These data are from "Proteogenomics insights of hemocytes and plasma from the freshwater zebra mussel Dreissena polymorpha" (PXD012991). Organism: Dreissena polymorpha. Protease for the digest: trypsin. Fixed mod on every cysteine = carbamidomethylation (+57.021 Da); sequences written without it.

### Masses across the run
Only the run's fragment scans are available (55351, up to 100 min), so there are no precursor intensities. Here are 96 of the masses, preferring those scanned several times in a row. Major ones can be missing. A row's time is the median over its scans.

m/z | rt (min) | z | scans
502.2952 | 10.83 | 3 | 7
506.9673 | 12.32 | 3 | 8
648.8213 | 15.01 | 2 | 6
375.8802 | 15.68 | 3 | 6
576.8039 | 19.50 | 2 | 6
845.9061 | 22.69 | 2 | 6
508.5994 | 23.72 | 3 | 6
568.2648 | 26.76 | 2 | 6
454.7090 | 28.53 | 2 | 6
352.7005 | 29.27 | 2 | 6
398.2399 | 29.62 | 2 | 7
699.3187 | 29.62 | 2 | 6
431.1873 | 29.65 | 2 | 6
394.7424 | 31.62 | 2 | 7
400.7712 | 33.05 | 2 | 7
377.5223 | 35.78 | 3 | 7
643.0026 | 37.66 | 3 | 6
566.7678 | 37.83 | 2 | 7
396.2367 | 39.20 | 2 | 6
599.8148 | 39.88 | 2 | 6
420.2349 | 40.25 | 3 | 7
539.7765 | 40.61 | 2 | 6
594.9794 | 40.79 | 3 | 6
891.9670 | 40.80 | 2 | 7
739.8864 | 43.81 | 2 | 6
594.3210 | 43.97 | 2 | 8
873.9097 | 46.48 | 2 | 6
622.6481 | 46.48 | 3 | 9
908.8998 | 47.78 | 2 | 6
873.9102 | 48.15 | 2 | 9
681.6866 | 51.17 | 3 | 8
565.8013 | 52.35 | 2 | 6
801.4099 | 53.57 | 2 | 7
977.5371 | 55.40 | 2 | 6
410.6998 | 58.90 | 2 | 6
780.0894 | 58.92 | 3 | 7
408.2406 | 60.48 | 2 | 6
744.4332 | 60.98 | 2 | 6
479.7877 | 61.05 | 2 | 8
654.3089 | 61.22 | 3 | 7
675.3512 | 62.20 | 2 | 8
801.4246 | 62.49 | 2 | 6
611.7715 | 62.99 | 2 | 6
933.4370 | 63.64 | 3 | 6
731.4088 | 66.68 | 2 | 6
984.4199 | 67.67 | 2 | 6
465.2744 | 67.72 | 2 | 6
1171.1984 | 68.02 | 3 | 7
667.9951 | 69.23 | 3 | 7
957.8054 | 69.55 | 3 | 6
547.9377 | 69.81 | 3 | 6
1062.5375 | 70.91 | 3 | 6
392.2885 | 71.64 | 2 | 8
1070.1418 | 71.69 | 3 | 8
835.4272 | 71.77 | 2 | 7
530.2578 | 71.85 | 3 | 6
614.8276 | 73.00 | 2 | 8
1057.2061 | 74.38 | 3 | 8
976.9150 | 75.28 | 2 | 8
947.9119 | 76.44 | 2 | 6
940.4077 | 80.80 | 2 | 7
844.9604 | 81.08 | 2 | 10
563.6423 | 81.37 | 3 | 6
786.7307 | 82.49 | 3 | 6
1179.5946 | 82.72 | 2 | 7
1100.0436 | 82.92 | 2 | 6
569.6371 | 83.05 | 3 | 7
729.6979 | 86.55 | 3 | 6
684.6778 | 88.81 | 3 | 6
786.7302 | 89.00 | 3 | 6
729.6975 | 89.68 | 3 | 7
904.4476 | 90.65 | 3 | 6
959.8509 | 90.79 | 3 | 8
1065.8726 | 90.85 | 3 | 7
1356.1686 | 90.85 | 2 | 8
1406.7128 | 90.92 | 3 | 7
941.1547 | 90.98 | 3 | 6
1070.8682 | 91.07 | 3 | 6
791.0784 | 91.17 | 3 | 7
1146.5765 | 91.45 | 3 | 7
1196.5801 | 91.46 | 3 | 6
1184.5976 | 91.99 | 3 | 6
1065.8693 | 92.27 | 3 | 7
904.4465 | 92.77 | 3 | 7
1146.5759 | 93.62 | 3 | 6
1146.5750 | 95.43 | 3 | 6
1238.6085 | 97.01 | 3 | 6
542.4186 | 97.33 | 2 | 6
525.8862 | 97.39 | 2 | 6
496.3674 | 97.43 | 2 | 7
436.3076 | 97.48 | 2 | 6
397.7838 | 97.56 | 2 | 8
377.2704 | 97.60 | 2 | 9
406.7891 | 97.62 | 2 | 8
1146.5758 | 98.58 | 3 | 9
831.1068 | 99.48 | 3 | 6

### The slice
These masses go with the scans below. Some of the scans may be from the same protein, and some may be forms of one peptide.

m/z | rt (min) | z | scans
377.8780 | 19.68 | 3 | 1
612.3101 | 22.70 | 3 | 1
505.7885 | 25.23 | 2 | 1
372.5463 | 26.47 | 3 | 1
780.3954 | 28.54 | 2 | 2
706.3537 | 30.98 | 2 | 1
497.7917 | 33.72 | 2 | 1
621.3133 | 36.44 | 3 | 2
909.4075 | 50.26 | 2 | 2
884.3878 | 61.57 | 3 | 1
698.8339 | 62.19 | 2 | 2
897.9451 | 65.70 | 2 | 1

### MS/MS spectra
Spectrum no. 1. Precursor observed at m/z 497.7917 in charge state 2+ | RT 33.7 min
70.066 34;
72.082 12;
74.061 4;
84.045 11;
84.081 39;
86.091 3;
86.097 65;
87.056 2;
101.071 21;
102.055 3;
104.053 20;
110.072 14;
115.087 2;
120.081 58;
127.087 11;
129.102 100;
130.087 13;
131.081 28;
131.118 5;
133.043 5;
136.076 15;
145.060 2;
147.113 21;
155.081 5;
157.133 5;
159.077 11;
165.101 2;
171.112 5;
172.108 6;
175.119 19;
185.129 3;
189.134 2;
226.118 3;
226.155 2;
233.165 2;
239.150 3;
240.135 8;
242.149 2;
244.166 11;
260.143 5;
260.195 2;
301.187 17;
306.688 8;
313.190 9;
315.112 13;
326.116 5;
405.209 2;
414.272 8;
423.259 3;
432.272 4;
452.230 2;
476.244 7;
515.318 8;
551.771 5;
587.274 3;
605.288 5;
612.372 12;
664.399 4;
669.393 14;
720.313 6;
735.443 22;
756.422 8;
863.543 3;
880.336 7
Shortlist: {"MKALQYIK": "99%"}
Source protein: Actin-modulator (DPMN_121119, A0A9D4GPX7)
Explained peaks: 84.045 -> immonium Q-NH3 | 84.081 -> immonium K-NH3 | 86.097 -> immonium L/I | 101.071 -> immonium Q | 104.053 -> immonium M | 129.102 -> y1-H2O | 130.087 -> y1-NH3 | 136.076 -> immonium Y | 147.113 -> y1 | 260.143 -> b2 | 260.195 -> y2 | 313.190 -> int ALQ | 423.259 -> y3 | 432.272 -> y7^2 | 664.399 -> y5 | 735.443 -> y6 | 863.543 -> y7

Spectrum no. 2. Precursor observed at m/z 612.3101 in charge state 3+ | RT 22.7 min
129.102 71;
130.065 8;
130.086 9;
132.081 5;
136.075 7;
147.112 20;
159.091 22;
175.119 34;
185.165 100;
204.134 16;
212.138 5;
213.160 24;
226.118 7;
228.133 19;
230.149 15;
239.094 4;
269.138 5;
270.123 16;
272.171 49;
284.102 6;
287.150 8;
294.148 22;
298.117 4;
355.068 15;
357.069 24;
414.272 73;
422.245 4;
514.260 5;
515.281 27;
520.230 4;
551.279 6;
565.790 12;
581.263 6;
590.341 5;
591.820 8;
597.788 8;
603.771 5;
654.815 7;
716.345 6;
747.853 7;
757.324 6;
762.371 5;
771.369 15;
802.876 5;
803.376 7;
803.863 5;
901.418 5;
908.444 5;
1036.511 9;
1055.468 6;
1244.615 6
Shortlist: {"LVQWNGTGANKDEKM[Oxidation]K": "99%"}
Source protein: Actin-modulator (DPMN_121119, A0A9D4GPX7)
Explained peaks: 129.102 -> y1-H2O | 130.086 -> y1-NH3 | 147.112 -> y1 | 159.091 -> immonium W | 185.165 -> a2 | 213.160 -> b2 | 230.149 -> y2-CH4SO | 294.148 -> y2 | 422.245 -> y3 | 551.279 -> y4 | 565.790 -> y11-CH4SO^2 | 597.788 -> y11^2 | 654.815 -> y12^2 | 747.853 -> y13^2 | 762.371 -> b14-H2O^2 | 802.876 -> y14-H2O^2 | 803.376 -> y14-NH3^2 | 908.444 -> y7 | 1036.511 -> y9 | 1244.615 -> y12-CH4SO

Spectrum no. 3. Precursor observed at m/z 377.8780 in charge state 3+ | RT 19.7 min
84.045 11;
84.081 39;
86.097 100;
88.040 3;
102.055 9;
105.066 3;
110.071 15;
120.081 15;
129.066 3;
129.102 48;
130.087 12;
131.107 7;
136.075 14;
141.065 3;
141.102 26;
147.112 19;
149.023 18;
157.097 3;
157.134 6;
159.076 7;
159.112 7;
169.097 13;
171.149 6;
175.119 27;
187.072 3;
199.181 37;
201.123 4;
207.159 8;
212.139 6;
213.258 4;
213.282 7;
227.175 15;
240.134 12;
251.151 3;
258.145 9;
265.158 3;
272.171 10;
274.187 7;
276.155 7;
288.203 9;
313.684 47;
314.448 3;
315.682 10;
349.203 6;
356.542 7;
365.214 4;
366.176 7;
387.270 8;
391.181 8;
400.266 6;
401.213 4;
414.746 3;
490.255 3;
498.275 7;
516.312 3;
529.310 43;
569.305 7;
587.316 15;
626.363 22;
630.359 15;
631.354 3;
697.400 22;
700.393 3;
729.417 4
Shortlist: {"M[Oxidation]GVVVTEKPR": "99%"}
Source protein: Actin-modulator (DPMN_121119, A0A9D4GPX7)
Explained peaks: 84.045 -> immonium E-H2O | 84.081 -> immonium K-NH3 | 102.055 -> immonium E | 141.065 -> b2-CH4SO | 175.119 -> y1 | 240.134 -> b3-CH4SO | 265.158 -> y4^2 | 272.171 -> y2 | 315.682 -> y5^2 | 356.542 -> p-CH4SO^3 | 365.214 -> y6^2 | 400.266 -> y3 | 414.746 -> y7^2 | 529.310 -> y4 | 630.359 -> y5 | 729.417 -> y6

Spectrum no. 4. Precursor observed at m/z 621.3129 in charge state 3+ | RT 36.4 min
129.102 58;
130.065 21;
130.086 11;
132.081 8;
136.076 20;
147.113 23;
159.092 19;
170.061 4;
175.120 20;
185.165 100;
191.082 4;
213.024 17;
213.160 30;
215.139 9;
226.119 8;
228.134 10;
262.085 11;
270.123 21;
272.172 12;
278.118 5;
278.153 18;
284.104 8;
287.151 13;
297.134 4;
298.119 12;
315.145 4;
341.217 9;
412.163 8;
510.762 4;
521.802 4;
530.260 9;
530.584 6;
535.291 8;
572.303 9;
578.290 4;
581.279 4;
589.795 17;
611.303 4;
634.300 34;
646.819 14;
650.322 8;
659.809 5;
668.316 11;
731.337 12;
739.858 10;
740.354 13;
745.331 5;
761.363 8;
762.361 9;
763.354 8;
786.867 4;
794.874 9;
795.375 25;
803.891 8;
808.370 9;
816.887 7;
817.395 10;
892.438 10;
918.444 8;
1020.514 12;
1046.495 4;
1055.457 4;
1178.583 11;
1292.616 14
Shortlist: no confident match

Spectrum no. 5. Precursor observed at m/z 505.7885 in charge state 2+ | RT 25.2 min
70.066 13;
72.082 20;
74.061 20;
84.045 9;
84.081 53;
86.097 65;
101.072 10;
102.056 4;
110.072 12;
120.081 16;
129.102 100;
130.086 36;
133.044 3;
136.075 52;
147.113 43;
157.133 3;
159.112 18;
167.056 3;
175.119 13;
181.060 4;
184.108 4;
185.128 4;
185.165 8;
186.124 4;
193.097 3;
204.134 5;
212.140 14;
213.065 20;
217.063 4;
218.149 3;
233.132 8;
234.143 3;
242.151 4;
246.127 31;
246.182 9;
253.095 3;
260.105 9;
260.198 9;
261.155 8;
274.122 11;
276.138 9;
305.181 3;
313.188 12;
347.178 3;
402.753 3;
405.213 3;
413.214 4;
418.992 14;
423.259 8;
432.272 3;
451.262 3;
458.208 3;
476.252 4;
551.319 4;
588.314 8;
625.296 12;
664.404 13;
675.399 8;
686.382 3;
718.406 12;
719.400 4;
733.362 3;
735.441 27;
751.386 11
Against scan 1, the neutral mass is about 15.99 Da heavier. Recurring here: scan 1's y1, y2, y3, y5, y6 and y7^2. Shifted by that mass: that scan's b2 to 276.138.
Shortlist: {"M[Oxidation]KALQYIK": "99%"}
Source protein: Actin-modulator (DPMN_121119, A0A9D4GPX7)
Explained peaks: 84.045 -> immonium Q-NH3 | 84.081 -> immonium K-NH3 | 86.097 -> immonium L/I | 101.072 -> immonium Q | 129.102 -> y1-H2O | 130.086 -> y1-NH3 | 136.075 -> immonium Y | 147.113 -> y1 | 212.140 -> b2-CH4SO | 260.198 -> y2 | 276.138 -> b2 | 313.188 -> int ALQ | 347.178 -> b3 | 405.213 -> int LQY | 423.259 -> y3 | 432.272 -> y7^2 | 476.252 -> int ALQY | 551.319 -> y4 | 588.314 -> b5 | 664.404 -> y5 | 735.441 -> y6 | 751.386 -> b6

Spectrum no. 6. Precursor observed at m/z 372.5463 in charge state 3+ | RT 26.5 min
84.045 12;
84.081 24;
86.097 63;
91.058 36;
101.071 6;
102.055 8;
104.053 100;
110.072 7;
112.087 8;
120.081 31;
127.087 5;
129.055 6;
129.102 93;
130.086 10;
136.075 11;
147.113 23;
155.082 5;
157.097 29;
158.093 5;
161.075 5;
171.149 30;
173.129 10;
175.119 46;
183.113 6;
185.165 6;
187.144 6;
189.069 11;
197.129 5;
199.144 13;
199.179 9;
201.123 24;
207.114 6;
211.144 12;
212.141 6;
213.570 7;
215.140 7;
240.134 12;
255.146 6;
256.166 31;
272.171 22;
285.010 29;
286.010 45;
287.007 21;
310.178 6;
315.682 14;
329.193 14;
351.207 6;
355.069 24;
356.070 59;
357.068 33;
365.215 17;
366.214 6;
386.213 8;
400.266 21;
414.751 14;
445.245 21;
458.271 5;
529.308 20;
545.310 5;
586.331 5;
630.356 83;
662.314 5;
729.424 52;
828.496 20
Compared with scan 3, the neutral mass is about 16.00 Da lighter. Shared peaks include scan 3's y2, y3, y4, y5, y5^2, y6, y6^2 and y7^2.
Shortlist: {"MGVVVTEKPR": "99%"}
Source protein: Actin-modulator (DPMN_121119, A0A9D4GPX7)
Explained peaks: 84.045 -> immonium E-H2O | 84.081 -> immonium K-NH3 | 102.055 -> immonium E | 104.053 -> immonium M | 112.087 -> immonium R-NH3 | 158.093 -> y1-NH3 | 161.075 -> a2 | 175.119 -> y1 | 189.069 -> b2 | 255.146 -> y2-NH3 | 256.166 -> int GVV | 272.171 -> y2 | 315.682 -> y5^2 | 365.215 -> y6^2 | 400.266 -> y3 | 414.751 -> y7^2 | 529.308 -> y4 | 630.356 -> y5 | 729.424 -> y6 | 828.496 -> y7

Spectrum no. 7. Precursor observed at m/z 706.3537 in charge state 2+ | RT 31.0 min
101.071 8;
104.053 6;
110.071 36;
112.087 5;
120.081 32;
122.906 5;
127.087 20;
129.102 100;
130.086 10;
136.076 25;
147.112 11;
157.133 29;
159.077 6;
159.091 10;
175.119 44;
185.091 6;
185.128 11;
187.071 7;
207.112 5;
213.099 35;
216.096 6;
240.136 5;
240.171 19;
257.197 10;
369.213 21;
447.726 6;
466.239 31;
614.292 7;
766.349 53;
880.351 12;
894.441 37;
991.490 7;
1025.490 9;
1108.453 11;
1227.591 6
Shortlist: {"AITTMKGGADSGFR": "90%"}
Source protein: Actin-modulator (DPMN_121119, A0A9D4GPX7)
Explained peaks: 104.053 -> immonium M | 112.087 -> immonium R-NH3 | 120.081 -> immonium F | 157.133 -> a2 | 159.077 -> int AD-CO | 175.119 -> y1 | 185.128 -> b2 | 187.071 -> int AD | 369.213 -> b4-H2O | 447.726 -> y9^2 | 466.239 -> y4 | 614.292 -> y12^2 | 766.349 -> y8 | 894.441 -> y9 | 1025.490 -> y10 | 1227.591 -> y12

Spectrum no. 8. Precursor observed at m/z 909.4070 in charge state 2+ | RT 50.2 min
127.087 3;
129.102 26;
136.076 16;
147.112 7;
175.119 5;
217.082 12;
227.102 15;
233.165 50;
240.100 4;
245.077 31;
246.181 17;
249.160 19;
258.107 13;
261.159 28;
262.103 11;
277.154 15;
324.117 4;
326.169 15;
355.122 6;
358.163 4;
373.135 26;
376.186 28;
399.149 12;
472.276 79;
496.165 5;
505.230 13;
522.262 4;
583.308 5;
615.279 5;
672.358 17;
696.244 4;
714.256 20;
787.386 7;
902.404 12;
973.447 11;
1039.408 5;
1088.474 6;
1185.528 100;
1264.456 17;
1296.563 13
Shortlist: {"FLDEQPDADDAEPEVK": "99%"}
Source protein: Actin-modulator (DPMN_121119, A0A9D4GPX7)
Explained peaks: 129.102 -> y1-H2O | 147.112 -> y1 | 217.082 -> int DE-CO | 227.102 -> int EP | 233.165 -> a2 | 240.100 -> int EQ-H2O | 245.077 -> int DE | 246.181 -> y2 | 258.107 -> int EQ | 261.159 -> b2 | 326.169 -> int PEV | 355.122 -> int DEQ-H2O | 358.163 -> int LDE | 373.135 -> int DEQ | 376.186 -> b3 | 399.149 -> int PDAD | 472.276 -> y4 | 505.230 -> b4 | 583.308 -> y5-H2O | 615.279 -> b5-H2O | 672.358 -> y6 | 787.386 -> y7 | 902.404 -> y8 | 973.447 -> y9 | 1088.474 -> y10 | 1185.528 -> y11 | 1296.563 -> y12-NH3

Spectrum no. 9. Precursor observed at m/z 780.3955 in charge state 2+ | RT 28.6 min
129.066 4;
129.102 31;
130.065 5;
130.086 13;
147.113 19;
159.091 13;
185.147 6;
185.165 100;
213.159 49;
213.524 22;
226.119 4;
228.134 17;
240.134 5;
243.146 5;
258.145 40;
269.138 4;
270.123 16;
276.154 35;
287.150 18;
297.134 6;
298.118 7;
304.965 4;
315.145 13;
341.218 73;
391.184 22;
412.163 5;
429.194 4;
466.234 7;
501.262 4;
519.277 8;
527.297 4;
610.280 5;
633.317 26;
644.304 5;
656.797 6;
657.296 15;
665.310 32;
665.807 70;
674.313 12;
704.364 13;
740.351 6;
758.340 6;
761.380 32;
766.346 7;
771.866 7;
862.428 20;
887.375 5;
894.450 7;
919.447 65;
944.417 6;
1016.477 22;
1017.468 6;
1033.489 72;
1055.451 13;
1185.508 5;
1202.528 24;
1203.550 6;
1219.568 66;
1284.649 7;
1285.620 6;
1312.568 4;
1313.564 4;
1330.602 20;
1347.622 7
Against scan 2, the neutral mass is about 275.13 Da lighter. The peaks in common include that scan's b2 and y1. Shifted by that mass, divided by the ion's charge: scan 2's y4 to 276.154 (y2 here), y7 to 633.317 (y5 here), y9 to 761.380 (y7 here), y13^2 to 610.280 (y11^2 here).
Shortlist: {"LVQWNGTGANKDEK": "99%"}
Source protein: Actin-modulator (DPMN_121119, A0A9D4GPX7)
Explained peaks: 129.066 -> int GA | 129.102 -> y1-H2O | 130.086 -> y1-NH3 | 147.113 -> y1 | 159.091 -> immonium W | 185.165 -> a2 | 213.159 -> b2 | 228.134 -> int VQ | 243.146 -> int NK | 258.145 -> y2-H2O | 276.154 -> y2 | 287.150 -> int QW-CO | 315.145 -> int QW | 341.218 -> b3 | 391.184 -> y3 | 501.262 -> y4-H2O | 519.277 -> y4 | 527.297 -> b4 | 610.280 -> y11^2 | 633.317 -> y5 | 665.310 -> y12-H2O^2 | 665.807 -> y12-NH3^2 | 674.313 -> y12^2 | 704.364 -> y6 | 761.380 -> y7 | 771.866 -> p-NH3^2 | 862.428 -> y8 | 919.447 -> y9 | 1016.477 -> y10-NH3 | 1033.489 -> y10 | 1202.528 -> y11-NH3 | 1219.568 -> y11 | 1284.649 -> b12 | 1330.602 -> y12-NH3 | 1347.622 -> y12

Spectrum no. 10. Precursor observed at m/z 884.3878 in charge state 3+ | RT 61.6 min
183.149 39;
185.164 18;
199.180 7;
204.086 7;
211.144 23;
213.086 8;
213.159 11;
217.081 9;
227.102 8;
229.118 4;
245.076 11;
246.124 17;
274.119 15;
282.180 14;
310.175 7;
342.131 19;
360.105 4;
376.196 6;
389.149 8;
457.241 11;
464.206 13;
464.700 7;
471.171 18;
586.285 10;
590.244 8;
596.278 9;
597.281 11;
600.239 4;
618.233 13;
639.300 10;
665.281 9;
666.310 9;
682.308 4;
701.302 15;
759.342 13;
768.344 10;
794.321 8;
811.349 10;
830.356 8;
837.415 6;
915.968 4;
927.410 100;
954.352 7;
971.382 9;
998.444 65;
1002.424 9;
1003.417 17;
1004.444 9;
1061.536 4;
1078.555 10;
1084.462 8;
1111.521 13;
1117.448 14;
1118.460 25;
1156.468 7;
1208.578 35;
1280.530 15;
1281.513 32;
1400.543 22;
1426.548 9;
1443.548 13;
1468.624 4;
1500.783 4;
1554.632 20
Shortlist: {"GGK[Carbamyl]CHVECLDEDPIAPEDEFYK": "90%"}
Source protein: Actin-modulator (DPMN_121119, A0A9D4GPX7)
Explained peaks: 183.149 -> int PI-CO | 211.144 -> int PI | 213.086 -> int DP | 217.081 -> int DE-CO | 227.102 -> int PE | 229.118 -> int VE | 245.076 -> int DE | 274.119 -> int CL | 282.180 -> int PIA | 310.175 -> y2 | 342.131 -> int EDP | 360.105 -> int DED | 389.149 -> int VEC | 457.241 -> y3 | 464.206 -> y7^2 | 471.171 -> int PEDE | 586.285 -> y4 | 596.278 -> y10-NH3^2 | 665.281 -> b6-NH3 | 682.308 -> b6 | 794.321 -> b7-NH3 | 811.349 -> b7 | 830.356 -> y6 | 927.410 -> y7 | 954.352 -> b8-NH3 | 971.382 -> b8 | 998.444 -> y8 | 1084.462 -> b9 | 1111.521 -> y9 | 1208.578 -> y10 | 1426.548 -> b12-NH3 | 1443.548 -> b12

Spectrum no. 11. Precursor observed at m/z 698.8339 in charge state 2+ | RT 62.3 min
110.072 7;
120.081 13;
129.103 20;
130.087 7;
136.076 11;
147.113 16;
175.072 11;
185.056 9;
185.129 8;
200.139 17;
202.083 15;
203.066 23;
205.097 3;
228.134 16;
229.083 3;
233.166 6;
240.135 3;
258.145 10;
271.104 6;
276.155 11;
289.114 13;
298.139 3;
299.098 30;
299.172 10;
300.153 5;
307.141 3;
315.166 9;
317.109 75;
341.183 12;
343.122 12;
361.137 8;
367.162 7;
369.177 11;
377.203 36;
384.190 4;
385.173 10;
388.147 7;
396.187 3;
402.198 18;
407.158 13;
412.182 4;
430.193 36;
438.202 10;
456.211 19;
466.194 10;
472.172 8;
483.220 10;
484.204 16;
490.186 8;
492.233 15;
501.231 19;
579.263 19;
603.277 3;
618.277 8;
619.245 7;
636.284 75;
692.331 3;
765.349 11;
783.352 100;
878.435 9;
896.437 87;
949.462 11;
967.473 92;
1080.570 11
Shortlist: {"DSNLALFGSDTEK": "99%"}
Source protein: Actin-modulator (DPMN_121119, A0A9D4GPX7)
Explained peaks: 120.081 -> immonium F | 129.103 -> y1-H2O | 130.087 -> y1-NH3 | 147.113 -> y1 | 175.072 -> a2 | 185.056 -> b2-H2O | 185.129 -> int LA | 200.139 -> int NL-CO | 202.083 -> int SN | 203.066 -> b2 | 205.097 -> int FG | 228.134 -> int NL | 258.145 -> y2-H2O | 276.155 -> y2 | 289.114 -> a3 | 299.098 -> b3-H2O | 299.172 -> int NLA | 315.166 -> int SNL | 317.109 -> b3 | 361.137 -> int GSDT | 377.203 -> y3 | 402.198 -> a4 | 407.158 -> int FGSD | 412.182 -> b4-H2O | 430.193 -> b4 | 483.220 -> b5-H2O | 484.204 -> b5-NH3 | 492.233 -> y4 | 501.231 -> b5 | 579.263 -> y5 | 618.277 -> y6-H2O | 636.284 -> y6 | 765.349 -> y7-H2O | 783.352 -> y7 | 896.437 -> y8 | 949.462 -> y9-H2O | 967.473 -> y9

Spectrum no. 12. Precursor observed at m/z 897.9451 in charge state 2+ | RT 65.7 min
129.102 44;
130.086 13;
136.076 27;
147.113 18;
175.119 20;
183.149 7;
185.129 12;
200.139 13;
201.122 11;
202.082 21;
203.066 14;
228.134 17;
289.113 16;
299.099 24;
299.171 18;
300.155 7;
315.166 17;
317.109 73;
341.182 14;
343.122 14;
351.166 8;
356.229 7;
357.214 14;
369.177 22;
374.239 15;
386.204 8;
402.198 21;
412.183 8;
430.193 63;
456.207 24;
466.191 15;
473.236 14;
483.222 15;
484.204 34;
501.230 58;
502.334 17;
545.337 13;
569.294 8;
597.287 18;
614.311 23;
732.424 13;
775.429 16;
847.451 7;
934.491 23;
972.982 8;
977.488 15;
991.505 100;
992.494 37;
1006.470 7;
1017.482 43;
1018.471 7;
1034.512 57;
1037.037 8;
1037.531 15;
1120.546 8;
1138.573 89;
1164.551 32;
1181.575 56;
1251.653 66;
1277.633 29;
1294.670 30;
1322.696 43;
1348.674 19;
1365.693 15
Shortlist: {"DSNLALFGSDTEK[Carbamyl]QVK": "45%"}
Source protein: Actin-modulator (DPMN_121119, A0A9D4GPX7), if the peptide is right
Explained peaks: 129.102 -> y1-H2O | 130.086 -> y1-NH3 | 147.113 -> y1 | 185.129 -> int LA | 200.139 -> int NL-CO | 202.082 -> int SN | 203.066 -> b2 | 228.134 -> int NL | 289.113 -> a3 | 299.099 -> b3-H2O | 299.171 -> int NLA | 315.166 -> int SNL | 317.109 -> b3 | 356.229 -> y3-H2O | 357.214 -> y3-NH3 | 374.239 -> y3 | 386.204 -> int SNLA | 402.198 -> a4 | 412.183 -> b4-H2O | 430.193 -> b4 | 473.236 -> a5 | 483.222 -> b5-H2O | 484.204 -> b5-NH3 | 501.230 -> b5 | 545.337 -> y4 | 597.287 -> b6-NH3 | 614.311 -> b6 | 775.429 -> y6 | 977.488 -> y8 | 1017.482 -> y9-NH3 | 1034.512 -> y9 | 1164.551 -> y10-NH3 | 1181.575 -> y10 | 1277.633 -> y11-NH3 | 1294.670 -> y11 | 1348.674 -> y12-NH3 | 1365.693 -> y12

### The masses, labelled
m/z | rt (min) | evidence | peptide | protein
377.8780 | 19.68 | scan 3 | M[Oxidation]GVVVTEKPR | Actin-modulator (A0A9D4GPX7)
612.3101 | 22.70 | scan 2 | LVQWNGTGANKDEKM[Oxidation]K | Actin-modulator (A0A9D4GPX7)
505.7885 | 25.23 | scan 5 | M[Oxidation]KALQYIK | Actin-modulator (A0A9D4GPX7)
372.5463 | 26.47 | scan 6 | MGVVVTEKPR | Actin-modulator (A0A9D4GPX7)
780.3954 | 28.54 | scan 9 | LVQWNGTGANKDEK | Actin-modulator (A0A9D4GPX7)
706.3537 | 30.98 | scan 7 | AITTMKGGADSGFR | Actin-modulator (A0A9D4GPX7)
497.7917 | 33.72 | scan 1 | MKALQYIK | Actin-modulator (A0A9D4GPX7)
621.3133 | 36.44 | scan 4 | not assigned | -
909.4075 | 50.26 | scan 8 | FLDEQPDADDAEPEVK | Actin-modulator (A0A9D4GPX7)
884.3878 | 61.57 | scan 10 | GGK[Carbamyl]CHVECLDEDPIAPEDEFYK | Actin-modulator (A0A9D4GPX7)
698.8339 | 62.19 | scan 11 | DSNLALFGSDTEK | Actin-modulator (A0A9D4GPX7)
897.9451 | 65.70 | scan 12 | DSNLALFGSDTEK[Carbamyl]QVK (only a guess) | Actin-modulator (A0A9D4GPX7), if the peptide is right

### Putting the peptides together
- Scans 1, 2, 3, 5, 6, 7, 8, 9, 10 and 11: 8 peptides of Actin-modulator (DPMN_121119, A0A9D4GPX7). These scans cover residues 13-25, 143-156, 175-184, 203-224 and 231-268 of its 366 residues. Scan 12 may belong here too.